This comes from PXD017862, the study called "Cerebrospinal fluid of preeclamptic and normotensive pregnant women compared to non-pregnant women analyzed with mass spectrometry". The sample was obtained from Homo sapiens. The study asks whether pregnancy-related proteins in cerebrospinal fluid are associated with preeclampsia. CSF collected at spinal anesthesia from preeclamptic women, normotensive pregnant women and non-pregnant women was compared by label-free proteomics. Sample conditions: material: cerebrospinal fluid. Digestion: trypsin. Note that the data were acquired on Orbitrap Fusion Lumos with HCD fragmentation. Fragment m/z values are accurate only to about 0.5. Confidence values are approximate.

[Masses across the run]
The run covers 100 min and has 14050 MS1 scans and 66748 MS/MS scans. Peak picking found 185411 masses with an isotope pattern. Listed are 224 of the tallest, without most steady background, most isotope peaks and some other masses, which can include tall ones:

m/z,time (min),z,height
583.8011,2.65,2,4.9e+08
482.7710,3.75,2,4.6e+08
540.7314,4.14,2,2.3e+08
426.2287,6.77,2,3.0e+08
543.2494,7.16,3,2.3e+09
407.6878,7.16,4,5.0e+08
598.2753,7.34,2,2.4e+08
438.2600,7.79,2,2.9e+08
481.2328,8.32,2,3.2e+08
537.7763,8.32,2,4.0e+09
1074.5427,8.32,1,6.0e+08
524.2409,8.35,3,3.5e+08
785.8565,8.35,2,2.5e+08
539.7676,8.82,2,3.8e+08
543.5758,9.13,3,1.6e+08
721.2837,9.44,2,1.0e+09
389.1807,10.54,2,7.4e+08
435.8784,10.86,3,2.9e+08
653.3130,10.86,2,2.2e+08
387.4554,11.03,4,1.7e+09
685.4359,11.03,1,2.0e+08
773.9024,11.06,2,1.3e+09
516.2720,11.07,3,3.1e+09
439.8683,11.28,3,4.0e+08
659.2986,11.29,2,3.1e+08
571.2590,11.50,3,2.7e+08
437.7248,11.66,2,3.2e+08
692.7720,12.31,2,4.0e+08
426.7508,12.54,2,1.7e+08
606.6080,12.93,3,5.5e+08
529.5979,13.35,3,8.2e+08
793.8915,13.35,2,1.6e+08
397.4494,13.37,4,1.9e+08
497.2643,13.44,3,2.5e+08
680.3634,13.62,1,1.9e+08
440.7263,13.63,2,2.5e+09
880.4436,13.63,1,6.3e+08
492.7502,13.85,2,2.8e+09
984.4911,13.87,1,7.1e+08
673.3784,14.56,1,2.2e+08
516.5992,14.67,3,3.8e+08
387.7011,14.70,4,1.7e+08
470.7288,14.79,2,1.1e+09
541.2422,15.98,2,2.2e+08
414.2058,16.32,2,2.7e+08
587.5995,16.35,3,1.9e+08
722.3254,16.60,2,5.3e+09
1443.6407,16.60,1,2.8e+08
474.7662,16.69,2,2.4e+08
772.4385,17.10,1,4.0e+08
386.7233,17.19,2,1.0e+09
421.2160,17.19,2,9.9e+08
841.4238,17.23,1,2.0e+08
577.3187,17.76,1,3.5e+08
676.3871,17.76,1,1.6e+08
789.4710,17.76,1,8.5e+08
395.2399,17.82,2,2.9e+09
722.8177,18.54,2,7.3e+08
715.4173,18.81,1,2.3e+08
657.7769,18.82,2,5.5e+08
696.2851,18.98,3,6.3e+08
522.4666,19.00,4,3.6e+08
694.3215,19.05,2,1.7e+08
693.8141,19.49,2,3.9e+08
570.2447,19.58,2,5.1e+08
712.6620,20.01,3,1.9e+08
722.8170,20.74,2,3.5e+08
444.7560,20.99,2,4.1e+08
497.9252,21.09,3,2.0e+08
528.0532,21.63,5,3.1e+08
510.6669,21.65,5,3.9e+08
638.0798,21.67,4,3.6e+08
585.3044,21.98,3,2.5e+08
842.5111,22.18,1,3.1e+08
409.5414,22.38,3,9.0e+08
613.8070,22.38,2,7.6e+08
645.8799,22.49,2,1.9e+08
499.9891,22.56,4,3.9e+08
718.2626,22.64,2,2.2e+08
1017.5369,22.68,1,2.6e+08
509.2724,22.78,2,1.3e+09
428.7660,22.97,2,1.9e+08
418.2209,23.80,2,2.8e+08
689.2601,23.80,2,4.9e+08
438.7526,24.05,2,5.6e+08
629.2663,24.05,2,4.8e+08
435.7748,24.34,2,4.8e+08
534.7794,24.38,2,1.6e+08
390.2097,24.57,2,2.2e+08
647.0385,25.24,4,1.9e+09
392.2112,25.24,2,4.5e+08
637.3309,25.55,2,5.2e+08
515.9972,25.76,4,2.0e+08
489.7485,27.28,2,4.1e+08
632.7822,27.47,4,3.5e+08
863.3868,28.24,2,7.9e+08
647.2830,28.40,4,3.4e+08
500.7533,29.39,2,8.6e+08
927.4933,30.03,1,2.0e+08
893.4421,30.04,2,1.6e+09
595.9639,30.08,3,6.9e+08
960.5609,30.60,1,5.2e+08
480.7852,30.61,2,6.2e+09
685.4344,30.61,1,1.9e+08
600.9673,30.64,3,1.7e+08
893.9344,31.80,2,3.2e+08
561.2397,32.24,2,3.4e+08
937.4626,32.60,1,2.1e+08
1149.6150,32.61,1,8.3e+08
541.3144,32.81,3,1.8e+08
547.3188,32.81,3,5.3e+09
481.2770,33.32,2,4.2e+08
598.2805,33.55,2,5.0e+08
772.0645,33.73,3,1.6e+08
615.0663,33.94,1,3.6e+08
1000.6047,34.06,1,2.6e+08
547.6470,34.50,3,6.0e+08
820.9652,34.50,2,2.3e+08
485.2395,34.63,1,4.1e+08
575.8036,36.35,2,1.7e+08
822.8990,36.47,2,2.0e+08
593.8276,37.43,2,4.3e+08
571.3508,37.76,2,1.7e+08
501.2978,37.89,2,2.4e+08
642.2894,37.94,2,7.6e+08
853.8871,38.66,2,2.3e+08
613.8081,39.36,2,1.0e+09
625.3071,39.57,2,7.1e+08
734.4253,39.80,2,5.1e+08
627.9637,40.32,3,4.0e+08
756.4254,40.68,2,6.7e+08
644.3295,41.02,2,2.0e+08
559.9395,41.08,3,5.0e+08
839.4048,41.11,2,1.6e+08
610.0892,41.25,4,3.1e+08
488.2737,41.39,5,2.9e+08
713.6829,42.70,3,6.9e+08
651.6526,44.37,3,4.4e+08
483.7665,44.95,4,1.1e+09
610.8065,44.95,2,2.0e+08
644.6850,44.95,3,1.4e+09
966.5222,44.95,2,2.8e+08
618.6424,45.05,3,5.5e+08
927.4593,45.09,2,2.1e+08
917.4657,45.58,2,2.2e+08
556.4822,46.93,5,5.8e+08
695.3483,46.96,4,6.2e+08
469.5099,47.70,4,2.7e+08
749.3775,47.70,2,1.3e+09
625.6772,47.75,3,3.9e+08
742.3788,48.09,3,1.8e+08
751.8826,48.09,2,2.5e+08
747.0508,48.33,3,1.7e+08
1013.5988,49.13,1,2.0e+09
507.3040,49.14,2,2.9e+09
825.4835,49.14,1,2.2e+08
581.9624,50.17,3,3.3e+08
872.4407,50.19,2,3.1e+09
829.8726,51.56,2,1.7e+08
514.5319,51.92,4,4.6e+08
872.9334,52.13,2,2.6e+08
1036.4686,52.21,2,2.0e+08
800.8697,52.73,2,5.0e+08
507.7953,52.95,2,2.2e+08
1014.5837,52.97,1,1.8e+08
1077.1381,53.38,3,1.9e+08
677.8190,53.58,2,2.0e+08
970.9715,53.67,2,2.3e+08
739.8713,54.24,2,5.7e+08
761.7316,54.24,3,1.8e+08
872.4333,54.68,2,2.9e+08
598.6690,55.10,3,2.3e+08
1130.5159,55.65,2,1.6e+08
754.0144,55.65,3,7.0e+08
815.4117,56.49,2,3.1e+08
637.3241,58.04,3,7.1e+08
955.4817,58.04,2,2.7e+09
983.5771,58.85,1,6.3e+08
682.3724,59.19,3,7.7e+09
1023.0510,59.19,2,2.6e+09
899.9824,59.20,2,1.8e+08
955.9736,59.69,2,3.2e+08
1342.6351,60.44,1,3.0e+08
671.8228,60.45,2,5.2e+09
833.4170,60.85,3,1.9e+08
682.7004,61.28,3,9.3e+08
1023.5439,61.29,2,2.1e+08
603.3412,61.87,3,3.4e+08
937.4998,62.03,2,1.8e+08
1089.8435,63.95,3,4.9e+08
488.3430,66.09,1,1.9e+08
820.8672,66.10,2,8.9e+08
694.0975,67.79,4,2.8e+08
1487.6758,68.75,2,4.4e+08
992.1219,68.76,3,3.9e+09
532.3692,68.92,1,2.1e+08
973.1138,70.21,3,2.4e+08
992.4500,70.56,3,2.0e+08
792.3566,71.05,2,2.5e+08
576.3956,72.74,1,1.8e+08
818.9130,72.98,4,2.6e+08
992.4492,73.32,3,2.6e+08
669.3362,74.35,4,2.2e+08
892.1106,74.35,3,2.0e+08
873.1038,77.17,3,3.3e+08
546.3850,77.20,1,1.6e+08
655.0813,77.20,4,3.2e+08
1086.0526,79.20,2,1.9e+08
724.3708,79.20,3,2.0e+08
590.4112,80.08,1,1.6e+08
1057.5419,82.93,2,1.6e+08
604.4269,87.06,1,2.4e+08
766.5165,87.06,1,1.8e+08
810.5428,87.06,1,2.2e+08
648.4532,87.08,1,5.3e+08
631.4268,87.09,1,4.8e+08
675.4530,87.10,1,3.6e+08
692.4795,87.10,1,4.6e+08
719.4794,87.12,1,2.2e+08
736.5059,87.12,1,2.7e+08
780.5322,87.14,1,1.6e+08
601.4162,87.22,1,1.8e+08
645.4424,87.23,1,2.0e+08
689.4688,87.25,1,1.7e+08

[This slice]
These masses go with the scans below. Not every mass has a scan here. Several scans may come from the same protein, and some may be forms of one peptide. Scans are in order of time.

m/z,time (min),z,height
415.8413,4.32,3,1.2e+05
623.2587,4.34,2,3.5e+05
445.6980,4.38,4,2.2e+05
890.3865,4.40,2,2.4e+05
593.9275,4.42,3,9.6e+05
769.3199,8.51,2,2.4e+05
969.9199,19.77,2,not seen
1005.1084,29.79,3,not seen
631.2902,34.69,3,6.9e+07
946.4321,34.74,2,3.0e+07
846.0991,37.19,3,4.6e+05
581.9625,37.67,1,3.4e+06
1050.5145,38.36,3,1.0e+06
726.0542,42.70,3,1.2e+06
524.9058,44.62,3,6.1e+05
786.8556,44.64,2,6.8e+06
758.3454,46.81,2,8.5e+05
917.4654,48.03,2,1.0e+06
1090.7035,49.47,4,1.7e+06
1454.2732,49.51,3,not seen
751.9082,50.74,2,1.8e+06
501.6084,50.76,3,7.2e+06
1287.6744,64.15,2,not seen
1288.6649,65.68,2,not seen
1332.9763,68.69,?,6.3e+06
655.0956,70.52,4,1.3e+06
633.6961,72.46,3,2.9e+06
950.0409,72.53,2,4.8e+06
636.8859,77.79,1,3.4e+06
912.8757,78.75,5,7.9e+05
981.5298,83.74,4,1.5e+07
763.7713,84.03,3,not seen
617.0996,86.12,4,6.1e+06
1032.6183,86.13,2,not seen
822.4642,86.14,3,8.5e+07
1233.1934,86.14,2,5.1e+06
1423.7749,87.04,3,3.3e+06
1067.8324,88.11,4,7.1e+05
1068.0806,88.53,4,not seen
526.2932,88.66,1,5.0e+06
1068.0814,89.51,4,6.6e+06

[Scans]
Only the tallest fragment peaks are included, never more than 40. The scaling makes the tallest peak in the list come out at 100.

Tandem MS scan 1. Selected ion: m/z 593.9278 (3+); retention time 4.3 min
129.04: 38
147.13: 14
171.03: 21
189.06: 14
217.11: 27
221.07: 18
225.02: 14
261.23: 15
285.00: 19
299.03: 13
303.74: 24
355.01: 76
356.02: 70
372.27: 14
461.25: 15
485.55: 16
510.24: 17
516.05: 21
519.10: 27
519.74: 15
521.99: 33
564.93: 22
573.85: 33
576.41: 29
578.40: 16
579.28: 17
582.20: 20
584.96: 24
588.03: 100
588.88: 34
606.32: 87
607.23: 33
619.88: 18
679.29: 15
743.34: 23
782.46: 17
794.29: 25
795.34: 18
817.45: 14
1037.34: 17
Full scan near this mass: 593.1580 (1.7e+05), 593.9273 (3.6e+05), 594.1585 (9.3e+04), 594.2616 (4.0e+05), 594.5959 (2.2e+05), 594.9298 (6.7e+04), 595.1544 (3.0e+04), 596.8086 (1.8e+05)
Peak identities: {"147.13": "y1", "261.23": "y2", "606.32": "y5", "303.74": "y5^2", "743.34": "y6", "372.27": "y6^2", "619.88": "y10^2", "782.46": "y13^2", "521.99": "y13^3", "217.11": "b2", "679.29": "b6", "794.29": "b7", "1037.34": "b9", "519.10": "b9^2", "817.45": "b14^2", "129.04": "y1-18", "510.24": "b9-18^2", "189.06": "a2", "607.23": "y5 M+1"}
Candidate: TDTSHHDQDHPTFNK (confidence 0.99)
Source protein: Alpha-1-antitrypsin (SERPINA1, P01009)

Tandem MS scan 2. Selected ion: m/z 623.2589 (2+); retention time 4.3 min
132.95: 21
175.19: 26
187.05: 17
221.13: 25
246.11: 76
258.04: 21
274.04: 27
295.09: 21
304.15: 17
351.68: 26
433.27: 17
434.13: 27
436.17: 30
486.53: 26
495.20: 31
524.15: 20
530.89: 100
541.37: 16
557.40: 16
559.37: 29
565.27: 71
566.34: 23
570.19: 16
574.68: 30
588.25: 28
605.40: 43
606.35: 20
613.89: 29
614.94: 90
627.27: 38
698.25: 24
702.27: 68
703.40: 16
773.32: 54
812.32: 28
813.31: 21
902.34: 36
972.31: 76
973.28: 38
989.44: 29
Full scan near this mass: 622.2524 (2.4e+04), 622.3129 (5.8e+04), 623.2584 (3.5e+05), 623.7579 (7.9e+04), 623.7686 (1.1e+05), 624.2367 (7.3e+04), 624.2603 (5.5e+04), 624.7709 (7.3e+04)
Peak identities: {"175.19": "y1", "304.15": "y2", "433.27": "y3", "570.19": "y4", "627.27": "y5", "698.25": "y6", "812.32": "y7", "972.31": "y8", "274.04": "b2", "434.13": "b3", "813.31": "b7", "132.95": "a1", "246.11": "a2", "973.28": "y8 M+1"}
Candidate: C[Carbamidomethyl]LC[Carbamidomethyl]NAGHEER (confidence 0.99)
Source protein: Ephrin type-A receptor 4 (EPHA4, P54764)

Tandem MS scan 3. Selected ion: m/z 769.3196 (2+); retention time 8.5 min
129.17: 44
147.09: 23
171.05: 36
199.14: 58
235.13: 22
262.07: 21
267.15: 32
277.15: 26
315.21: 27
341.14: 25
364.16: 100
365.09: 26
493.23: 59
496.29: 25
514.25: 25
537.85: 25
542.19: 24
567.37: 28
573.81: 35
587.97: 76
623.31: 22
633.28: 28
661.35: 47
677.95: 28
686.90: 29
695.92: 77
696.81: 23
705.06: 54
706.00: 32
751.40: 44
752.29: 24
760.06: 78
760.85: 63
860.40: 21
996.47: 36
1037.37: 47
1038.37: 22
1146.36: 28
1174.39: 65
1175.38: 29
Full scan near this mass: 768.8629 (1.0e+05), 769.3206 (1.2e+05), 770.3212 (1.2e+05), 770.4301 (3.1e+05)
Peak identities: {"267.15": "y2", "364.16": "y3", "996.47": "y8", "567.37": "y9^2", "542.19": "b5", "1037.37": "b9", "1174.39": "b10", "587.97": "b10^2", "686.90": "b12^2", "199.14": "b2-18", "514.25": "a5", "661.35": "y11^2 or b6-18", "760.06": "precursor-18^2", "365.09": "y3 M+1", "1038.37": "b9 M+1", "1175.38": "b10 M+1"}
Candidate: TDTSHHDQDHPTF (confidence 0.99)
Source protein: Alpha-1-antitrypsin (SERPINA1, P01009)

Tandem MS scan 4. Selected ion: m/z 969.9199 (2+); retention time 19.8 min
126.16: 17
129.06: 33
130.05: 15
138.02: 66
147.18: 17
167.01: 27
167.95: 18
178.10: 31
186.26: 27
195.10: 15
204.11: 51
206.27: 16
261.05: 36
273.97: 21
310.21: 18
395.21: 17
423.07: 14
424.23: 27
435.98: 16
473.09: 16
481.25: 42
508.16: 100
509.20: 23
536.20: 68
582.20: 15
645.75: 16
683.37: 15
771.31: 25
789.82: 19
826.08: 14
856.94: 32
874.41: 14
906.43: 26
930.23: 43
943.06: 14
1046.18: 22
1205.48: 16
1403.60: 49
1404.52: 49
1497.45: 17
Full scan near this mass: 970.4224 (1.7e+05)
Peak identities: {"147.18": "y1", "204.11": "y2", "261.05": "y3", "424.23": "y4", "481.25": "y5", "582.20": "y6", "683.37": "y7", "930.23": "y9", "1205.48": "y11", "1403.60": "y13", "771.31": "y14^2", "856.94": "y16^2", "536.20": "b5", "129.06": "y1-18", "186.26": "y2-18", "1497.45": "b14-18", "1404.52": "y13 M+1"}
Candidate: LLDGHPTC[Carbamidomethyl]DC[Carbamidomethyl]STTGYGGK (confidence 0.99)
Source protein: Neurexin-3 (NRXN3, Q9Y4C0)

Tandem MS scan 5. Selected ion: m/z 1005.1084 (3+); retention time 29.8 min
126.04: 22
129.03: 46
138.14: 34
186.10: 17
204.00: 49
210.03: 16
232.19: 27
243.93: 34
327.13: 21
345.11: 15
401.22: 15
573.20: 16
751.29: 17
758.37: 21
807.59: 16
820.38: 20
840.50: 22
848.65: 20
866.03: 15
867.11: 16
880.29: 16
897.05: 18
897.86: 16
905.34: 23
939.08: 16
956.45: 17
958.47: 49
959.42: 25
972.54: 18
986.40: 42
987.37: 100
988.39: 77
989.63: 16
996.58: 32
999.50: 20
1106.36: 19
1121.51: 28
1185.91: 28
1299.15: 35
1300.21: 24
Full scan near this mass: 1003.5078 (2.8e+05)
Peak identities: {"232.19": "y2", "905.34": "y16^2", "1106.36": "y19^2", "1185.91": "y20^2", "1299.15": "y22^2"}
Candidate: KTGEPEC[Carbamidomethyl]QC[Carbamidomethyl]LEAC[Carbamidomethyl]RPSYVPVC[Carbamidomethyl]GSDGR selected as M+1 (confidence 0.60)
Source protein: Follistatin-related protein 4 (FSTL4, Q6MZW2), if the peptide is right

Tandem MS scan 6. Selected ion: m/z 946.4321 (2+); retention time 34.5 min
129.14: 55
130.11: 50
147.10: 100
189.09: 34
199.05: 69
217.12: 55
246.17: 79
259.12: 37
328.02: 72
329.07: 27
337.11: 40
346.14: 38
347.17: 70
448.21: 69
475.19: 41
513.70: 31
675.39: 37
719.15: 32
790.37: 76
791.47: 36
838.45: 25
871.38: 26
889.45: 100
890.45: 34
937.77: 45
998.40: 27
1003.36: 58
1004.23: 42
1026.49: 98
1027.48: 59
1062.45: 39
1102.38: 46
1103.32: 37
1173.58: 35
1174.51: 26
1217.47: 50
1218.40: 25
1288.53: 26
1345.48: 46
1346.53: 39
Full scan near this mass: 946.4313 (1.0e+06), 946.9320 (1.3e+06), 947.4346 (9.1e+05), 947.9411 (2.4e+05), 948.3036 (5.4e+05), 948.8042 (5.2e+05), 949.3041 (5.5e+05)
Peak identities: {"147.10": "y1", "246.17": "y2", "347.17": "y3", "448.21": "y4", "675.39": "y6", "790.37": "y7", "889.45": "y8", "1026.49": "y9", "513.70": "y9^2", "1173.58": "y10", "1288.53": "y11", "838.45": "y14^2", "217.12": "b2", "346.14": "b3", "475.19": "b4", "719.15": "b6", "1003.36": "b8", "1102.38": "b9", "1217.47": "b10", "1345.48": "b11", "129.14": "y1-18", "871.38": "y8-18", "199.05": "b2-18", "328.02": "b3-18", "189.09": "a2", "937.77": "precursor-18^2", "791.47": "y7 M+1", "890.45": "y8 M+1", "1004.23": "b8 M+1", "1027.48": "y9 M+1", "1103.32": "b9 M+1", "1174.51": "y10 M+1", "1218.40": "b10 M+1", "1346.53": "b11 M+1"}
Candidate: DTEEEDFHVDQVTTVK (confidence 0.99)
Source protein: Alpha-1-antitrypsin (SERPINA1, P01009)

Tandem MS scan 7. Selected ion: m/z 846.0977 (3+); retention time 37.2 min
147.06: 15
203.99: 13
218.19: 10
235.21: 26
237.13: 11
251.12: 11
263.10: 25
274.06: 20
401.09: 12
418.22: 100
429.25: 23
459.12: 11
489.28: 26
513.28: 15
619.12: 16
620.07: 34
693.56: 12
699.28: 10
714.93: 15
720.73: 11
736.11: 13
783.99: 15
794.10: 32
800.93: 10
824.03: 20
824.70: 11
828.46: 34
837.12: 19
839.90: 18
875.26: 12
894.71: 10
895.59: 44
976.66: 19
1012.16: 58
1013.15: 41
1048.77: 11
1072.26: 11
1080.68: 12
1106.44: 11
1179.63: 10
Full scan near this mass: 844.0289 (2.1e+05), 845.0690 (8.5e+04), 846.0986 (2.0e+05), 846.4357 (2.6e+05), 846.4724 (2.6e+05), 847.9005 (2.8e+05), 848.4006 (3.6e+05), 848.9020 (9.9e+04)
Peak identities: {"147.06": "y1", "218.19": "y2", "459.12": "y4", "1179.63": "y10", "1012.16": "y17^2", "1080.68": "y18^2", "720.73": "y18^3", "263.10": "b2", "513.28": "b4", "1106.44": "b9", "736.11": "b12^2", "894.71": "b15^2", "235.21": "a2", "839.90": "precursor-18^3"}
Candidate: VYIHPFHLVIHNESTC[Carbamidomethyl]EQLAK selected as M+1 (confidence 0.85)
Source protein: Angiotensinogen (AGT, P01019)

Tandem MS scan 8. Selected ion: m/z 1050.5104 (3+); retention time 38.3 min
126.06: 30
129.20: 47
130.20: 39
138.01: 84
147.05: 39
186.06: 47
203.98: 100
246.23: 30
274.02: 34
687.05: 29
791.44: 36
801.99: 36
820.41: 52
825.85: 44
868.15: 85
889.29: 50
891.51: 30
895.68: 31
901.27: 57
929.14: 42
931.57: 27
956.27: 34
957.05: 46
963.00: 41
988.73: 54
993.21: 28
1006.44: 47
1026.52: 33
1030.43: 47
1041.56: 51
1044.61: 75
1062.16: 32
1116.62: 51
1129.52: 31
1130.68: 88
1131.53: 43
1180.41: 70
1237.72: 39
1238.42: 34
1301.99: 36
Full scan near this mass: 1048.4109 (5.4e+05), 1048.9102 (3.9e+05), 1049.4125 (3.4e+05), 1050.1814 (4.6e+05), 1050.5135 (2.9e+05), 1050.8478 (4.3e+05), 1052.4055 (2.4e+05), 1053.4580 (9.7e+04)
Peak identities: {"147.05": "y1", "246.23": "y2", "1026.52": "y9", "186.06": "b2", "1030.43": "b8", "1129.52": "b9", "687.05": "b11^2", "801.99": "b13^2", "1062.16": "b17^2", "1130.68": "b18^2", "1180.41": "b19^2", "1237.72": "b20^2", "1301.99": "b21^2", "868.15": "b21^3", "889.29": "y8 or y15^2", "901.27": "b22^3 or b7", "988.73": "b16^2 or y24^3"}
Candidate: GKWERPFEVKDTEEEDFHVDQVTTVK selected as M+1 (confidence 0.70); alternatively GKWERPFEVKDTEEEDFHVDQ[Deamidated]VTTVK (confidence 0.15)
Source protein: Alpha-1-antitrypsin (SERPINA1, P01009)

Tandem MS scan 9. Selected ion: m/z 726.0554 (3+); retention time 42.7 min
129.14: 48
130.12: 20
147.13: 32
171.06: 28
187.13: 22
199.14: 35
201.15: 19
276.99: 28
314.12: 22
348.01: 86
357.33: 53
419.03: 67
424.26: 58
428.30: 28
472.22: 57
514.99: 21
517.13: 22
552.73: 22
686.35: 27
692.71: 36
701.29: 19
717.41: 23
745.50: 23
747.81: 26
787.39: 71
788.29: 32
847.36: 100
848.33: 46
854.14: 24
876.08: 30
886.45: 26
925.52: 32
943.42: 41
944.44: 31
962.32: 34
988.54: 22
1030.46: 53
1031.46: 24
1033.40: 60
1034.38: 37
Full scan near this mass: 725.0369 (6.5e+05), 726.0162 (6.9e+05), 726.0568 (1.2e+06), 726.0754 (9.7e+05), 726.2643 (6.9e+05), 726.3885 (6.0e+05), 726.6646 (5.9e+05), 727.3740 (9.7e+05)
Peak identities: {"147.13": "y1", "357.33": "y3", "428.30": "y4", "686.35": "y6", "787.39": "y7", "886.45": "y8", "943.42": "y9", "472.22": "y9^2", "1030.46": "y10", "847.36": "b8", "1033.40": "b10", "517.13": "b10^2", "129.14": "y1-18", "187.13": "a2", "424.26": "b8^2 or b4-18", "788.29": "y7 M+1", "848.33": "b8 M+1", "944.44": "y9 M+1", "1031.46": "y10 M+1", "1034.38": "b10 M+1"}
Candidate: ITKVFSNGADLSGVTEEAPLK (confidence 0.99)
Source protein: Alpha-1-antitrypsin (SERPINA1, P01009)

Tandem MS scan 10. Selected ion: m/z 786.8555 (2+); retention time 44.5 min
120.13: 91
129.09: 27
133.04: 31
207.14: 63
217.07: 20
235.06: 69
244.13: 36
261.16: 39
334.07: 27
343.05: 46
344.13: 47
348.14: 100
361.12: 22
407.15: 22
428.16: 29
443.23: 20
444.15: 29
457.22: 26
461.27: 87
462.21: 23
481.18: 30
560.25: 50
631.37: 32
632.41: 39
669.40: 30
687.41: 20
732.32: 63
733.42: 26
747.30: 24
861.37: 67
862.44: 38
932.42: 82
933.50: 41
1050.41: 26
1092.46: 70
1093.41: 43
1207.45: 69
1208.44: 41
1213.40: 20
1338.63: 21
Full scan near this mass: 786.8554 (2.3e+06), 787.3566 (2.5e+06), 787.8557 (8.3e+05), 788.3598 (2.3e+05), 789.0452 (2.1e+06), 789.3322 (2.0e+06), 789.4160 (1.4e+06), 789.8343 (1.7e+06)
Peak identities: {"261.16": "y2", "348.14": "y3", "461.27": "y4", "560.25": "y5", "631.37": "y6", "732.32": "y7", "861.37": "y8", "932.42": "y9", "1092.46": "y10", "1207.45": "y11", "1338.63": "y12", "235.06": "b2", "481.18": "b4", "129.09": "y1-18", "443.23": "y4-18", "444.15": "y4-17", "217.07": "b2-18", "207.14": "a2", "462.21": "y4 M+1", "733.42": "y7 M+1", "862.44": "y8 M+1", "933.50": "y9 M+1", "1093.41": "y10 M+1", "1208.44": "y11 M+1"}
Candidate: FSMDC[Carbamidomethyl]AETAVLSNK (confidence 0.99)
Source protein: Neurexin-3 (NRXN3, Q9Y4C0)

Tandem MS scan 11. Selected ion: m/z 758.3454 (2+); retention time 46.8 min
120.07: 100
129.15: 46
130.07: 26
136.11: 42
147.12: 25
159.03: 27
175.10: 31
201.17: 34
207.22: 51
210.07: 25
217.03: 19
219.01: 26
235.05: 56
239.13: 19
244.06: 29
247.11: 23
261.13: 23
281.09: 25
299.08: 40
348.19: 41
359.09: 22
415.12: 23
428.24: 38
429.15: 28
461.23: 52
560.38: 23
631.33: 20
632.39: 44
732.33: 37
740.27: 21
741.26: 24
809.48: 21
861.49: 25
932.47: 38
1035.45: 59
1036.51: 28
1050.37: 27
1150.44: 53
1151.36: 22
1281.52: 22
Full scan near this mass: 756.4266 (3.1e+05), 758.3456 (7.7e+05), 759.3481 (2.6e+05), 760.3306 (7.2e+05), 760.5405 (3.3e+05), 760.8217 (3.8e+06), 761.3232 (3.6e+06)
Relative to scan 10, this peptide measures about 57.02 Da lighter. The peaks in common include that scan's y2, y3, y4, y5, y6, y7, y8 and y9. Moved by the same mass: scan 10's y10 to 1035.45, y11 to 1150.44, y12 to 1281.52.
Peak identities: {"147.12": "y1", "261.13": "y2", "348.19": "y3", "461.23": "y4", "560.38": "y5", "631.33": "y6", "732.33": "y7", "861.49": "y8", "932.47": "y9", "1035.45": "y10", "1150.44": "y11", "1281.52": "y12", "235.05": "b2", "129.15": "y1-18", "244.06": "y2-17", "217.03": "b2-18", "207.22": "a2", "1036.51": "y10 M+1", "1151.36": "y11 M+1"}
Candidate: FSMDCAETAVLSNK (confidence 0.99)
Source protein: Neurexin-3 (NRXN3, Q9Y4C0)

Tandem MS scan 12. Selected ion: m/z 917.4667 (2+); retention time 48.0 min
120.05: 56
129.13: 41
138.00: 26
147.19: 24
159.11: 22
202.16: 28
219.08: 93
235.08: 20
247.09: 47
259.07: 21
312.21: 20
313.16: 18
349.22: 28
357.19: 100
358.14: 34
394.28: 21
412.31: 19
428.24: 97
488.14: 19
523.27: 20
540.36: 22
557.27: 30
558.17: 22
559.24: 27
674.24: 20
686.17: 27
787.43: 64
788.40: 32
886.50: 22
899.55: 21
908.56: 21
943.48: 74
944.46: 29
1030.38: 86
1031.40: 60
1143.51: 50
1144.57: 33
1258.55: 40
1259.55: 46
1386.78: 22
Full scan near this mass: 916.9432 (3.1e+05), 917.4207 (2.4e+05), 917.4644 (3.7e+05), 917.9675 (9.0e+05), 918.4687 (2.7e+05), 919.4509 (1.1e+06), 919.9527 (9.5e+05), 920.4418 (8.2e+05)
Compared with scan 9, the neutral mass is about 342.23 Da lighter. The peaks in common include that scan's y1, y3, y4, y6, y7, y8, y9 and y10.
Peak identities: {"147.19": "y1", "357.19": "y3", "428.24": "y4", "557.27": "y5", "686.17": "y6", "787.43": "y7", "886.50": "y8", "943.48": "y9", "1030.38": "y10", "1143.51": "y11", "1258.55": "y12", "1386.78": "y14", "247.09": "b2", "129.13": "y1-18", "540.36": "y5-17", "488.14": "b5-17", "559.24": "b6-17", "674.24": "b7-17", "1259.55": "b13-18", "219.08": "a2", "908.56": "precursor-18^2", "120.05": "Imm-F", "358.14": "y3 M+1", "788.40": "y7 M+1", "944.46": "y9 M+1", "1031.40": "y10 M+1", "1144.57": "y11 M+1"}
Candidate: VFSNGADLSGVTEEAPLK (confidence 0.99)
Source protein: Alpha-1-antitrypsin (SERPINA1, P01009)

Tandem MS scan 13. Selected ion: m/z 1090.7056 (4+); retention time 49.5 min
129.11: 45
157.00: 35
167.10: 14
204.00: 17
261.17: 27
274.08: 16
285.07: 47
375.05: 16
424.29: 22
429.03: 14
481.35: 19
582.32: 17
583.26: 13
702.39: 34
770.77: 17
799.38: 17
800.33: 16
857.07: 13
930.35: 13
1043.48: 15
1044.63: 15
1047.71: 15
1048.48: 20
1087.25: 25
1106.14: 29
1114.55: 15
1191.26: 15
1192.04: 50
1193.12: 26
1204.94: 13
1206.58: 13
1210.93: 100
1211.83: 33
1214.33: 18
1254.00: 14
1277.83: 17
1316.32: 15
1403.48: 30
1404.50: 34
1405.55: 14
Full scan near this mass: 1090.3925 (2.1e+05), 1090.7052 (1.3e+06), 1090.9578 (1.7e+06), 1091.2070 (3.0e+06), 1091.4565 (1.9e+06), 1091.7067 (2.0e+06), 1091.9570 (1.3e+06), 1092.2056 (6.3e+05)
Against scan 4, the neutral mass is about 2420.97 Da heavier. Shared peaks include scan 4's y2, y3, y4, y5, y6, y9 and y13.
Peak identities: {"204.00": "y2", "261.17": "y3", "424.29": "y4", "481.35": "y5", "582.32": "y6", "930.35": "y9", "1403.48": "y13", "702.39": "y13^2", "770.77": "y14^2", "799.38": "y15^2", "1043.48": "y19^2", "1087.25": "y29^3", "157.00": "b2", "285.07": "b3", "1114.55": "y20-18^2", "1214.33": "b12-17", "129.11": "a2 or y1-18", "1106.14": "y30^3 or b30^3"}
Candidate: GVQMDAEGPC[Carbamidomethyl]GERPC[Carbamidomethyl]ENGGIC[Carbamidomethyl]FLLDGHPTC[Carbamidomethyl]DC[Carbamidomethyl]STTGYGGK (confidence 0.99)
Source protein: Neurexin-3 (NRXN3, Q9Y4C0)

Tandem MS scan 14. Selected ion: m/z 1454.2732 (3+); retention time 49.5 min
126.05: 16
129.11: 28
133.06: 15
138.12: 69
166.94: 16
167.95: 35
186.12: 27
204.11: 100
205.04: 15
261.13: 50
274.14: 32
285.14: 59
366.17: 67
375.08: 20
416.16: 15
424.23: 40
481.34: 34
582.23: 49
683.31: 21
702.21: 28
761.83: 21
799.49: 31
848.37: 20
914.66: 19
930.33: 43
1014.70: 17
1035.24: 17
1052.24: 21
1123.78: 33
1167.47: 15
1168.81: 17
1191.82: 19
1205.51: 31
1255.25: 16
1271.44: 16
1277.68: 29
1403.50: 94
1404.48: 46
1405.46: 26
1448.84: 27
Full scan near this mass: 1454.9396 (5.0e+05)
Peak identities: {"204.11": "y2", "261.13": "y3", "424.23": "y4", "481.34": "y5", "582.23": "y6", "683.31": "y7", "930.33": "y9", "1205.51": "y11", "1403.50": "y13", "702.21": "y13^2", "799.49": "y15^2", "1123.78": "y20^2", "285.14": "b3", "416.16": "b4", "366.17": "b7^2", "186.12": "y2-18", "129.11": "a2 or y1-18", "1404.48": "y13 M+1"}
Candidate: GVQMDAEGPC[Carbamidomethyl]GERPC[Carbamidomethyl]ENGGIC[Carbamidomethyl]FLLDGHPTC[Carbamidomethyl]DC[Carbamidomethyl]STTGYGGK selected as M+1 (confidence 0.85); alternatively GVQMDAEGPC[Carbamidomethyl]GERPC[Carbamidomethyl]EN[Deamidated]GGIC[Carbamidomethyl]FLLDGHPTC[Carbamidomethyl]DC[Carbamidomethyl]STTGYGGK (confidence 0.05)
Source protein: Neurexin-3 (NRXN3, Q9Y4C0)

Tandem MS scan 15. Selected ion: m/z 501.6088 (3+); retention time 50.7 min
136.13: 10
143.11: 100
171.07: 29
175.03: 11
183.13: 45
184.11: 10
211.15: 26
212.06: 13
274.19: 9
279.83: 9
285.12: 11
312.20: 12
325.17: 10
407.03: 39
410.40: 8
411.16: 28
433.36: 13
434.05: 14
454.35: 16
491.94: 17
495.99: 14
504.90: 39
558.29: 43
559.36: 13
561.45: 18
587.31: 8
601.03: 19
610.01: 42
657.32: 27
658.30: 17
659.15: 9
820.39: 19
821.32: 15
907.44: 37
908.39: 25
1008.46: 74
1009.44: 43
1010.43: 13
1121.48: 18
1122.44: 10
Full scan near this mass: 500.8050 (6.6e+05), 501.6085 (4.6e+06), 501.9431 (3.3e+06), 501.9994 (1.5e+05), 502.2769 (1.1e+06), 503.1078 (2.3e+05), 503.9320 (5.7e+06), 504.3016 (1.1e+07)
Peak identities: {"175.03": "y1", "274.19": "y2", "411.16": "y3", "558.29": "y4", "279.83": "y4^2", "657.32": "y5", "820.39": "y6", "907.44": "y7", "454.35": "y7^2", "1008.46": "y8", "504.90": "y8^2", "1121.48": "y9", "561.45": "y9^2", "610.01": "y10^2", "407.03": "y10^3", "171.07": "b2", "285.12": "b3", "601.03": "y10-18^2", "143.11": "a2", "136.13": "Imm-Y", "559.36": "y4 M+1", "908.39": "y7 M+1", "1009.44": "y8 M+1", "1122.44": "y9 M+1"}
Candidate: GLNPLTSYVFHVR (confidence 0.99)
Source protein: Ephrin type-A receptor 4 (EPHA4, P54764)

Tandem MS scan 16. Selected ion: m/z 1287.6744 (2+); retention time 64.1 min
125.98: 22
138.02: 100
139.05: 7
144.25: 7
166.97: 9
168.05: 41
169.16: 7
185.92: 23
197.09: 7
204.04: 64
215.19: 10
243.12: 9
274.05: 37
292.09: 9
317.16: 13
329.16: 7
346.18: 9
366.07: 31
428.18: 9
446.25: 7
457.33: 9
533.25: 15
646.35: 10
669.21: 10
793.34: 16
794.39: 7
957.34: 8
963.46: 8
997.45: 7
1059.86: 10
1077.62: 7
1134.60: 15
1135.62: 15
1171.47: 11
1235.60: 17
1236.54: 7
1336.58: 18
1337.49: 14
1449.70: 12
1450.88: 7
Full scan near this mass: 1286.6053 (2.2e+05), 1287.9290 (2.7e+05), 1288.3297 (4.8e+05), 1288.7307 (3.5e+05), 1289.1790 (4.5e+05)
Peak identities: {"317.16": "y3", "446.25": "y4", "533.25": "y5", "646.35": "y6", "793.34": "y7", "963.46": "y9", "1077.62": "y10", "1134.60": "y11", "1235.60": "y12", "1336.58": "y13", "1449.70": "y14", "1059.86": "y20^2", "215.19": "b2", "329.16": "b3", "457.33": "b4", "669.21": "b6", "997.45": "b9", "243.12": "y2-17", "428.18": "y4-18", "197.09": "b2-18", "794.39": "y7 M+1", "1236.54": "y12 M+1", "1337.49": "y13 M+1", "1450.88": "y14 M+1"}
Candidate: TLNQPDSQLQLTTGNGLFLSEGLK (confidence 0.99)
Source protein: Alpha-1-antitrypsin (SERPINA1, P01009)

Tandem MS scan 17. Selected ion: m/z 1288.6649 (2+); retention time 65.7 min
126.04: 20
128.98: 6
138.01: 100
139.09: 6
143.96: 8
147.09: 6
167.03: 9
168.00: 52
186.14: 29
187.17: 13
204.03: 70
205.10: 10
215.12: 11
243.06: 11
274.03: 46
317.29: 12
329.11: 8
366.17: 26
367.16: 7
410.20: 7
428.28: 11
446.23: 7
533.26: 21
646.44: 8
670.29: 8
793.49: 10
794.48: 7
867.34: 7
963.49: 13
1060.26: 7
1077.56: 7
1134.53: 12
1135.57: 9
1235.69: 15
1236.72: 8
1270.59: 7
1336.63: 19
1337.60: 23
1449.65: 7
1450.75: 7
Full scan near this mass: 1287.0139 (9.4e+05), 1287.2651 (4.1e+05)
Peak identities: {"147.09": "y1", "317.29": "y3", "446.23": "y4", "533.26": "y5", "646.44": "y6", "793.49": "y7", "963.49": "y9", "1077.56": "y10", "1134.53": "y11", "1235.69": "y12", "1336.63": "y13", "1449.65": "y14", "215.12": "b2", "329.11": "b3", "670.29": "b6", "128.98": "y1-18", "243.06": "y2-17", "428.28": "y4-18", "867.34": "b8-18", "794.48": "y7 M+1", "1135.57": "y11 M+1", "1236.72": "y12 M+1", "1450.75": "y14 M+1"}
Candidate: TLNQ[Deamidated]PDSQLQLTTGNGLFLSEGLK selected as M+1 (confidence 0.65); alternatively TLNQPDSQLQ[Deamidated]LTTGNGLFLSEGLK selected as M+1 (confidence 0.20)
Source protein: Alpha-1-antitrypsin (SERPINA1, P01009)

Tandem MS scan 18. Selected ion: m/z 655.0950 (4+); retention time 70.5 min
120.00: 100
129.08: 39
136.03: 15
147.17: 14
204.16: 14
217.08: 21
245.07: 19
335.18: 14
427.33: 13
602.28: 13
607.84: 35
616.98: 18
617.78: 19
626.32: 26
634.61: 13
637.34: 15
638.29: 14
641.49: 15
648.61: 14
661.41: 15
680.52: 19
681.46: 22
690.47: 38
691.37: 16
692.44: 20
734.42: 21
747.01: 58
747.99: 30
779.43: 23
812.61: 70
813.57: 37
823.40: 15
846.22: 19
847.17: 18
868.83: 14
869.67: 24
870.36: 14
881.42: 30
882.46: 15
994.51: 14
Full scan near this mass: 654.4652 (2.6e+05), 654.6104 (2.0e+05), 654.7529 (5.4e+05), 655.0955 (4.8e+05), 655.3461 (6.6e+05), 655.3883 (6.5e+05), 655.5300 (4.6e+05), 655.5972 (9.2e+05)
Peak identities: {"147.17": "y1", "204.16": "y2", "335.18": "y3", "692.44": "y6", "779.43": "y7", "626.32": "y11^2", "690.47": "y12^2", "747.01": "y13^2", "812.61": "y14^2", "868.83": "y15^2", "734.42": "b6", "881.42": "b7", "994.51": "b8", "129.08": "y1-18", "616.98": "y11-18^2", "681.46": "y12-18^2", "245.07": "b2-18 or b4^2", "120.00": "Imm-F", "882.46": "b7 M+1"}
Candidate: FN[Deamidated]KPFVFLMIEQNTKSPLFMGK (confidence 0.75)
Source protein: Alpha-1-antitrypsin (SERPINA1, P01009), if the peptide is right

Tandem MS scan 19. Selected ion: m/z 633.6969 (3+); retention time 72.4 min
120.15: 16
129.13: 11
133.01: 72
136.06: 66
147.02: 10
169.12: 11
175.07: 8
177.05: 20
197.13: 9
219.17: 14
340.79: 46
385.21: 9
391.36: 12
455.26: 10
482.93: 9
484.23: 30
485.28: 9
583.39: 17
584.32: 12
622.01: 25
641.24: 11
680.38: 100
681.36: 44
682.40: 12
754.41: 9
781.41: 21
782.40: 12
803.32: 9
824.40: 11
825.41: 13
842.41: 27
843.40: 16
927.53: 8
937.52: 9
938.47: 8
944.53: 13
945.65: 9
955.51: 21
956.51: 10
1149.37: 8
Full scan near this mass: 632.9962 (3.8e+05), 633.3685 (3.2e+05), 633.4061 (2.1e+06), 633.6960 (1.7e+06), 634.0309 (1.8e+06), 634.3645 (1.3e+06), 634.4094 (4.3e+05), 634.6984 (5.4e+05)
Peak identities: {"175.07": "y1", "385.21": "y3", "484.23": "y4", "583.39": "y5", "680.38": "y6", "340.79": "y6^2", "781.41": "y7", "391.36": "y7^2", "944.53": "y8", "842.41": "b8", "955.51": "b9", "455.26": "b4-17", "641.24": "b6-17", "754.41": "b7-17", "824.40": "b8-18", "825.41": "b8-17", "937.52": "b9-18", "120.15": "Imm-F", "136.06": "Imm-Y", "485.28": "y4 M+1", "681.36": "y6 M+1", "782.40": "y7 M+1", "843.40": "b8 M+1", "945.65": "y8 M+1", "956.51": "b9 M+1"}
Candidate: QPFVQ[Deamidated]GLALYTPVVLPR (confidence 0.95)
Source protein: Angiotensinogen (AGT, P01019)

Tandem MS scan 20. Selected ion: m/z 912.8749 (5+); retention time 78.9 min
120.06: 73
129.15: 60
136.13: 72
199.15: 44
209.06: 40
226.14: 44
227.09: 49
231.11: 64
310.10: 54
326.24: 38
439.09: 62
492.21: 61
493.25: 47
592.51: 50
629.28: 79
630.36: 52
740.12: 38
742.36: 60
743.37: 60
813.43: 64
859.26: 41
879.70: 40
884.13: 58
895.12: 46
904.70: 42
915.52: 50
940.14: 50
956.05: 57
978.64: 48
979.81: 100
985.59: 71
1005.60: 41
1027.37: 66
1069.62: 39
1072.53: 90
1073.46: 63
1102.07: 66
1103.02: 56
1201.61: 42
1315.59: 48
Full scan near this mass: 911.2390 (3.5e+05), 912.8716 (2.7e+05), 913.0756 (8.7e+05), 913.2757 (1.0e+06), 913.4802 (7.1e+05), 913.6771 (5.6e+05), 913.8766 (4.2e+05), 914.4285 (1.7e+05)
Peak identities: {"492.21": "y4", "629.28": "y5", "742.36": "y6", "813.43": "y7", "985.59": "y9", "1072.53": "y10", "1315.59": "y12", "956.05": "y25^3", "1102.07": "y29^3", "227.09": "b2", "209.06": "b2-18", "310.10": "b3-18", "439.09": "b4-18", "199.15": "a2", "1069.62": "b19^2 or y28^3", "120.06": "Imm-F", "136.13": "Imm-Y", "1073.46": "y10 M+1"}
Candidate: EPTESTQ[Deamidated]QLNKPEVLEVTLNRPFLFAVYDQSATALHFLGR (confidence 0.05); alternatively EPTESTQQ[Deamidated]LNKPEVLEVTLNRPFLFAVYDQSATALHFLGR (confidence 0.05); alternatively EPTESTQQLN[Deamidated]KPEVLEVTLNRPFLFAVYDQSATALHFLGR (confidence 0.05); alternatively EPTESTQQLNKPEVLEVTLN[Deamidated]RPFLFAVYDQSATALHFLGR (confidence 0.05)
Source protein: Angiotensinogen (AGT, P01019), if the peptide is right

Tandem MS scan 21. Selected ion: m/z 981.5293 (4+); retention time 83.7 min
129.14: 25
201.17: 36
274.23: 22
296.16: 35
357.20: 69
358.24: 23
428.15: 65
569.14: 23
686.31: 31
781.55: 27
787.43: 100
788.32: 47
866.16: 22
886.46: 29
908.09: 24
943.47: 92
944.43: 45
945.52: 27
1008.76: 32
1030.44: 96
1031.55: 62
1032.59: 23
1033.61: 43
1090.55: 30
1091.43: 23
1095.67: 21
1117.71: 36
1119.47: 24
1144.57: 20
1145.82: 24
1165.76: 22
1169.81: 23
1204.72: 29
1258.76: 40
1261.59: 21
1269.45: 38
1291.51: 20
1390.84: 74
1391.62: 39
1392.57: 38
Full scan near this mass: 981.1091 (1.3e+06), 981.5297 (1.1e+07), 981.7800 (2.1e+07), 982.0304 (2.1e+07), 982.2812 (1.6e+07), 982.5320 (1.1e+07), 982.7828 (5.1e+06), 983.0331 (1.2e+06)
Relative to scan 9, the neutral mass is about 1746.94 Da heavier. Shared peaks include that scan's y3, y4, y6, y7, y8, y9 and y10. Shifted by that mass, divided by the ion's charge: scan 9's b10^2 to 1390.84 (b27^2 here).
Peak identities: {"357.20": "y3", "428.15": "y4", "686.31": "y6", "787.43": "y7", "886.46": "y8", "943.47": "y9", "1030.44": "y10", "1258.76": "y12", "1117.71": "y22^2", "201.17": "b2", "1269.45": "b24^2", "1390.84": "b27^2", "129.14": "y1-18", "296.16": "b3-18", "1261.59": "b12-17", "358.24": "y3 M+1", "788.32": "y7 M+1", "944.43": "y9 M+1", "1031.55": "y10 M+1"}
Candidate: LSITGTYDLKSVLGQLGITKVFSN[Deamidated]GADLSGVTEEAPLK (confidence 0.75)
Source protein: Alpha-1-antitrypsin (SERPINA1, P01009), if the peptide is right

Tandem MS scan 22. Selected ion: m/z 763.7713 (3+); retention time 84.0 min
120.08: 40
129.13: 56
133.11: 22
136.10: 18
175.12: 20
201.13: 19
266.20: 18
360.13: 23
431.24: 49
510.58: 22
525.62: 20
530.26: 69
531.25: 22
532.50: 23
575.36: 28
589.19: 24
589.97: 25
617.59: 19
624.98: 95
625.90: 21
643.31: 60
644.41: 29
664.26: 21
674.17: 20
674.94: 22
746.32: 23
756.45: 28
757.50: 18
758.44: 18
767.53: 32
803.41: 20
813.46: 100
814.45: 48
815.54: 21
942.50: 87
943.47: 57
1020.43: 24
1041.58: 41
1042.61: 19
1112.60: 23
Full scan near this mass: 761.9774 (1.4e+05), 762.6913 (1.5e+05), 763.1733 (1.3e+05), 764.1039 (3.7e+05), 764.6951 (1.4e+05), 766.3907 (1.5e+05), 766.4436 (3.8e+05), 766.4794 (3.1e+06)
Peak identities: {"175.12": "y1", "360.13": "y3", "431.24": "y4", "530.26": "y5", "643.31": "y6", "756.45": "y7", "813.46": "y8", "942.50": "y9", "1041.58": "y10", "1112.60": "y11", "589.19": "b11^2", "624.98": "b12^2", "674.17": "b13^2", "767.53": "b15^2", "201.13": "a2", "664.26": "b6 or y19^3", "531.25": "y5 M+1", "644.41": "y6 M+1", "814.45": "y8 M+1", "943.47": "y9 M+1", "1042.61": "y10 M+1"}
Candidate: LDAHKVLSALQ[Deamidated]AVQ[Deamidated]GLLVAQGR (confidence 0.75)
Source protein: Angiotensinogen (AGT, P01019), if the peptide is right

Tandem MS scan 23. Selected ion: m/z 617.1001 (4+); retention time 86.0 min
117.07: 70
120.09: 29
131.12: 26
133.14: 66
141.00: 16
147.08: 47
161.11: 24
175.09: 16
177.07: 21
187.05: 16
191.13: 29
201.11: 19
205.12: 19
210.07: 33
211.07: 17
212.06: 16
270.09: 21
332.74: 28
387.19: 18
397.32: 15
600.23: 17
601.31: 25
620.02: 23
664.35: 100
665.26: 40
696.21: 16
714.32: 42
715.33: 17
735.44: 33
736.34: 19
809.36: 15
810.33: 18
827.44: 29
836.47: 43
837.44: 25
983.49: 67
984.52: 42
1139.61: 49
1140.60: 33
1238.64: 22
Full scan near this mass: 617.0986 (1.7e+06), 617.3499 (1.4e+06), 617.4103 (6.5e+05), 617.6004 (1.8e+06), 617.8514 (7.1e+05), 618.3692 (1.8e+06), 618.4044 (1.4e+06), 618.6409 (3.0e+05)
Peak identities: {"147.08": "y1", "397.32": "y3", "664.35": "y6", "332.74": "y6^2", "735.44": "y7", "836.47": "y8", "983.49": "y9", "1139.61": "y11", "1238.64": "y12", "620.02": "y12^2", "187.05": "b2", "601.31": "b6", "714.32": "b7", "827.44": "b8", "696.21": "b7-18", "809.36": "b8-18", "810.33": "b8-17", "120.09": "Imm-F", "665.26": "y6 M+1", "715.33": "b7 M+1", "736.34": "y7 M+1", "837.44": "y8 M+1", "984.52": "y9 M+1", "1140.60": "y11 M+1"}
Candidate: ADSQAQLLLSTVVGVFTAPGLHLK (confidence 0.99)
Source protein: Angiotensinogen (AGT, P01019)

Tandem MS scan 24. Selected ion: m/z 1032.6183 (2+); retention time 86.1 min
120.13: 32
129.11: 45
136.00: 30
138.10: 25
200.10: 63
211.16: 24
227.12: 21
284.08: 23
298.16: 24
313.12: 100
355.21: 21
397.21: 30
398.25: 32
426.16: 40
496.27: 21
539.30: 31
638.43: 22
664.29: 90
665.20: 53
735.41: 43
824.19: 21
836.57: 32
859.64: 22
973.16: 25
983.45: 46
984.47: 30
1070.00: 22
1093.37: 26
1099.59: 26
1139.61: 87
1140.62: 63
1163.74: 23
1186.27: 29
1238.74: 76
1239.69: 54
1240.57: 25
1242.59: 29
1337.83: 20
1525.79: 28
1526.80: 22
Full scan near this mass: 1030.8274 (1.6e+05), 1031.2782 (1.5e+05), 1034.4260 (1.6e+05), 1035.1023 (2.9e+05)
Compared with scan 23, the neutral mass is about 401.15 Da lighter. Shared peaks include that scan's y3, y6, y7, y8, y9, y11 and y12. Shifted by that mass: scan 23's b6 to 200.10 (b2 here), b7 to 313.12 (b3 here), b8 to 426.16 (b4 here).
Peak identities: {"397.21": "y3", "664.29": "y6", "735.41": "y7", "836.57": "y8", "983.45": "y9", "1139.61": "y11", "1238.74": "y12", "1337.83": "y13", "1525.79": "y15", "200.10": "b2", "313.12": "b3", "426.16": "b4", "539.30": "b5", "129.11": "y1-18", "398.25": "a4", "120.13": "Imm-F", "984.47": "y9 M+1", "1140.62": "y11 M+1", "1239.69": "y12 M+1", "1526.80": "y15 M+1"}
Candidate: AQLLLSTVVGVFTAPGLHLK (confidence 0.99)
Source protein: Angiotensinogen (AGT, P01019)

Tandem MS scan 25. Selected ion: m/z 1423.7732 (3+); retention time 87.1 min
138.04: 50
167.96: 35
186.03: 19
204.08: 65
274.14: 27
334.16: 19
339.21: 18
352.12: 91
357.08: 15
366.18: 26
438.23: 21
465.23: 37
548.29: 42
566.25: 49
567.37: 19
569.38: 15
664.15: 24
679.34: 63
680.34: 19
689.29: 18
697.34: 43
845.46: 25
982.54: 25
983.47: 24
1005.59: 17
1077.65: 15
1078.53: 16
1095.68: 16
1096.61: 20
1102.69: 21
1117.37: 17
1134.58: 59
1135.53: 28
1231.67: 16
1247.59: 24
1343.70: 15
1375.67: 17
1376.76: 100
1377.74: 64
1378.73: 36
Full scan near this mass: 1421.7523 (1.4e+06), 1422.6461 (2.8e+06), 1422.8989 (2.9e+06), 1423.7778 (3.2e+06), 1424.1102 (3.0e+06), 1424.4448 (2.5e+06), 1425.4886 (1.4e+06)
Peak identities: {"138.04": "y2^2", "845.46": "y7", "982.54": "y8", "1095.68": "y9", "1376.76": "y12", "352.12": "b3", "465.23": "b4", "566.25": "b5", "697.34": "b6", "1134.58": "b10", "1247.59": "b11", "1077.65": "b19^2", "334.16": "b3-18", "679.34": "b6-18", "548.29": "b5-18 or y9^2", "1078.53": "y9-17 or y29^3", "1375.67": "b12 or y24^2", "567.37": "b5 M+1", "680.34": "b6-18 M+1", "1135.53": "b10 M+1", "1377.74": "y12 M+1"}
Candidate: TIHLTMPQLVLQGSYDLQDLLAQAELPAILHTELNLQK selected as M+1 (confidence 0.90)
Source protein: Angiotensinogen (AGT, P01019)

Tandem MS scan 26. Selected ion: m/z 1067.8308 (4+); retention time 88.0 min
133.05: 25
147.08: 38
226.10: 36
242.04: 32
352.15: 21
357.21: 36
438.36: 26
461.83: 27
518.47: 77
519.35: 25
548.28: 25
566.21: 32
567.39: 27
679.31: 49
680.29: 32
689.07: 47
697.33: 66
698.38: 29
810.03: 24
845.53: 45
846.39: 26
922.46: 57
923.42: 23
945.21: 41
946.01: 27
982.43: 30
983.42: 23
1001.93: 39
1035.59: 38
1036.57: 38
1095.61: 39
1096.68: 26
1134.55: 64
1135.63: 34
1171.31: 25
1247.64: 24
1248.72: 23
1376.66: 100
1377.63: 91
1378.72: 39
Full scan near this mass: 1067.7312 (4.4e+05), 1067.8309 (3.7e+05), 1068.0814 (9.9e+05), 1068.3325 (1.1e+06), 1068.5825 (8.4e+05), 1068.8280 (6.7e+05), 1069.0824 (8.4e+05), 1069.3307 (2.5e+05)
Peak identities: {"147.08": "y1", "845.53": "y7", "982.43": "y8", "1095.61": "y9", "1376.66": "y12", "810.03": "y14^2", "945.21": "y17^2", "352.15": "b3", "566.21": "b5", "697.33": "b6", "922.46": "b8", "461.83": "b8^2", "1035.59": "b9", "518.47": "b9^2", "1134.55": "b10", "1247.64": "b11", "548.28": "b5-18 or y9^2", "698.38": "b6 M+1", "846.39": "y7 M+1", "923.42": "b8 M+1", "983.42": "y8 M+1", "1096.68": "y9 M+1", "1135.63": "b10 M+1", "1248.72": "b11 M+1", "1377.63": "y12 M+1"}
Candidate: TIHLTMPQLVLQGSYDLQDLLAQAELPAILHTELNLQK (confidence 0.90)
Source protein: Angiotensinogen (AGT, P01019)

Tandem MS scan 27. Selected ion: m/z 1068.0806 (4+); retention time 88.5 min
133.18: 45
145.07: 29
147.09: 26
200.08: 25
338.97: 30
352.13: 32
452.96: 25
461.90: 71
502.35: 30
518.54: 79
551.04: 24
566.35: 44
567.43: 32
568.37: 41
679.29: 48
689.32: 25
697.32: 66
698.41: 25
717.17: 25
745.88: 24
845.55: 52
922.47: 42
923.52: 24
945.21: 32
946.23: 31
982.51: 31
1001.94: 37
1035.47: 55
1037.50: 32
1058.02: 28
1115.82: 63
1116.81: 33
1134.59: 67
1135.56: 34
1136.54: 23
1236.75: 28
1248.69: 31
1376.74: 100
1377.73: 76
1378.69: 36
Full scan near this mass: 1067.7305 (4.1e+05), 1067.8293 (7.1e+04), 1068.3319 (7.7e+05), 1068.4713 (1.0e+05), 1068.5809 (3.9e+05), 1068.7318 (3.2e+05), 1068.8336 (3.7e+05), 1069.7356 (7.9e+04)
Peak identities: {"147.09": "y1", "502.35": "y4", "982.51": "y8", "1376.74": "y12", "689.32": "y12^2", "745.88": "y13^2", "945.21": "y17^2", "1058.02": "y19^2", "1115.82": "y20^2", "352.13": "b3", "566.35": "b5", "697.32": "b6", "922.47": "b8", "461.90": "b8^2", "1035.47": "b9", "518.54": "b9^2", "1134.59": "b10", "717.17": "b13^2", "679.29": "b6-18", "845.55": "y7 or y15^2", "698.41": "b6 M+1", "923.52": "b8 M+1", "1135.56": "b10 M+1", "1377.73": "y12 M+1"}
Candidate: TIHLTMPQLVLQGSYDLQDLLAQAELPAILHTELNLQK selected as M+1 (confidence 0.80)
Source protein: Angiotensinogen (AGT, P01019), if the peptide is right

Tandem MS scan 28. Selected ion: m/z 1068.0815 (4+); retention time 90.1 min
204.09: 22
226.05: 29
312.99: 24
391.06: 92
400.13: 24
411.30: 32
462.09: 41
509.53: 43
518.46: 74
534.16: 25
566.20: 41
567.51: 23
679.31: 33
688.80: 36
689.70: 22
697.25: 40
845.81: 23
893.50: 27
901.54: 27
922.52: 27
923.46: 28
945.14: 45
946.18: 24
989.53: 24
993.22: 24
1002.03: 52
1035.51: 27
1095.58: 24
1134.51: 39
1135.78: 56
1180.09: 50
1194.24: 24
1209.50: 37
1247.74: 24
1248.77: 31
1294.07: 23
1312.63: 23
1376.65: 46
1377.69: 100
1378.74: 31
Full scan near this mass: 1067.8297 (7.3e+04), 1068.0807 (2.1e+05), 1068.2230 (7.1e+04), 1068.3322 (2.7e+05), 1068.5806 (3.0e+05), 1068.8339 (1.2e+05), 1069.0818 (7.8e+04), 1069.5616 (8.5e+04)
Peak identities: {"1095.58": "y9", "1376.65": "y12", "945.14": "y17^2", "1180.09": "y21^2", "1294.07": "y23^2", "566.20": "b5", "697.25": "b6", "922.52": "b8", "462.09": "b8^2", "1035.51": "b9", "518.46": "b9^2", "1134.51": "b10", "1247.74": "b11", "688.80": "y12^2 or b12^2"}
Candidate: TIHLTMPQLVLQGSYDLQDLLAQAELPAILHTELNLQK selected as M+1 (confidence 0.80)
Source protein: Angiotensinogen (AGT, P01019), if the peptide is right

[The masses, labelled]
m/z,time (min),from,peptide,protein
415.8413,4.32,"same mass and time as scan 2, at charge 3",C[Carbamidomethyl]LC[Carbamidomethyl]NAGHEER,EPHA4
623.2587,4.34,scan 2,C[Carbamidomethyl]LC[Carbamidomethyl]NAGHEER,EPHA4
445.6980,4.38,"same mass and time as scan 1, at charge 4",TDTSHHDQDHPTFNK,SERPINA1
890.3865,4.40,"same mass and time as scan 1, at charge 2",TDTSHHDQDHPTFNK,SERPINA1
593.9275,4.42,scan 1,TDTSHHDQDHPTFNK,SERPINA1
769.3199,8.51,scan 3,TDTSHHDQDHPTF,SERPINA1
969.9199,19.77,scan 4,LLDGHPTC[Carbamidomethyl]DC[Carbamidomethyl]STTGYGGK,NRXN3
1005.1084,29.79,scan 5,KTGEPEC[Carbamidomethyl]QC[Carbamidomethyl]LEAC[Carbamidomethyl]RPSYVPVC[Carbamidomethyl]GSDGR selected as M+1 (uncertain),"FSTL4, if the peptide is right"
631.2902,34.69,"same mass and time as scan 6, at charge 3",DTEEEDFHVDQVTTVK,SERPINA1
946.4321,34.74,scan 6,DTEEEDFHVDQVTTVK,SERPINA1
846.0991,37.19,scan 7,VYIHPFHLVIHNESTC[Carbamidomethyl]EQLAK selected as M+1,AGT
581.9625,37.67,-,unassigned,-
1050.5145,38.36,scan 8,GKWERPFEVKDTEEEDFHVDQVTTVK selected as M+1 (uncertain),SERPINA1
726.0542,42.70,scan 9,ITKVFSNGADLSGVTEEAPLK,SERPINA1
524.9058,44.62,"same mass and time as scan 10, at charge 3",FSMDC[Carbamidomethyl]AETAVLSNK,NRXN3
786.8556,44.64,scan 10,FSMDC[Carbamidomethyl]AETAVLSNK,NRXN3
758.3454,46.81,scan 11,FSMDCAETAVLSNK,NRXN3
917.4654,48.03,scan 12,VFSNGADLSGVTEEAPLK,SERPINA1
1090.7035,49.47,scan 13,GVQMDAEGPC[Carbamidomethyl]GERPC[Carbamidomethyl]ENGGIC[Carbamidomethyl]FLLDGHPTC[Carbamidomethyl]DC[Carbamidomethyl]STTGYGGK,NRXN3
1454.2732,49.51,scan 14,GVQMDAEGPC[Carbamidomethyl]GERPC[Carbamidomethyl]ENGGIC[Carbamidomethyl]FLLDGHPTC[Carbamidomethyl]DC[Carbamidomethyl]STTGYGGK selected as M+1,NRXN3
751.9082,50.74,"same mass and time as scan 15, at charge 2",GLNPLTSYVFHVR,EPHA4
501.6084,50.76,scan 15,GLNPLTSYVFHVR,EPHA4
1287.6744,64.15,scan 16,TLNQPDSQLQLTTGNGLFLSEGLK,SERPINA1
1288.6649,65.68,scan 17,TLNQ[Deamidated]PDSQLQLTTGNGLFLSEGLK selected as M+1 (uncertain),SERPINA1
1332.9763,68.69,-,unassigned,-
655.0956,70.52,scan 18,FN[Deamidated]KPFVFLMIEQNTKSPLFMGK (uncertain),"SERPINA1, if the peptide is right"
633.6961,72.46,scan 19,QPFVQ[Deamidated]GLALYTPVVLPR,AGT
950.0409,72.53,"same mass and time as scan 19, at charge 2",QPFVQ[Deamidated]GLALYTPVVLPR,AGT
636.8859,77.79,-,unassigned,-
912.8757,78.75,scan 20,EPTESTQ[Deamidated]QLNKPEVLEVTLNRPFLFAVYDQSATALHFLGR (only a guess),"AGT, if the peptide is right"
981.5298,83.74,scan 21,LSITGTYDLKSVLGQLGITKVFSN[Deamidated]GADLSGVTEEAPLK (uncertain),"SERPINA1, if the peptide is right"
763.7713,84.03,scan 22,LDAHKVLSALQ[Deamidated]AVQ[Deamidated]GLLVAQGR (uncertain),"AGT, if the peptide is right"
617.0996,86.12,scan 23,ADSQAQLLLSTVVGVFTAPGLHLK,AGT
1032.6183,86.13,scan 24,AQLLLSTVVGVFTAPGLHLK,AGT
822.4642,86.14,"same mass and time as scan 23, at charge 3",ADSQAQLLLSTVVGVFTAPGLHLK,AGT
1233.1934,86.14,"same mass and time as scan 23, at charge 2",ADSQAQLLLSTVVGVFTAPGLHLK,AGT
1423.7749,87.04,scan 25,TIHLTMPQLVLQGSYDLQDLLAQAELPAILHTELNLQK selected as M+1,AGT
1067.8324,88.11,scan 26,TIHLTMPQLVLQGSYDLQDLLAQAELPAILHTELNLQK,AGT
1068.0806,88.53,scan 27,TIHLTMPQLVLQGSYDLQDLLAQAELPAILHTELNLQK selected as M+1 (uncertain),"AGT, if the peptide is right"
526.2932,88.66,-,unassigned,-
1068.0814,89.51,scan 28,TIHLTMPQLVLQGSYDLQDLLAQAELPAILHTELNLQK selected as M+1 (uncertain),"AGT, if the peptide is right"

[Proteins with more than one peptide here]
- Scans 1, 3, 6, 8, 9, 12, 16 and 17: 7 peptides of Alpha-1-antitrypsin (SERPINA1, P01009). These scans cover residues 35-49, 126-149, 216-241 and 332-352 of its 418 residues. Scans 18 and 21 may belong here too.
- Scans 2 and 15: 2 peptides of Ephrin type-A receptor 4 (EPHA4, P54764). These scans cover residues 260-269 and 502-514 of its 986 residues.
- Scans 4, 10, 11, 13 and 14: 3 peptides of Neurexin-3 (NRXN3, Q9Y4C0). These scans cover residues 89-102 and 193-232 of its 1643 residues.
- Scans 7, 19, 23, 24, 25 and 26: 5 peptides of Angiotensinogen (AGT, P01019). These scans cover residues 27-47, 188-228 and 367-404 of its 476 residues. Scans 20, 22, 27 and 28 may belong here too.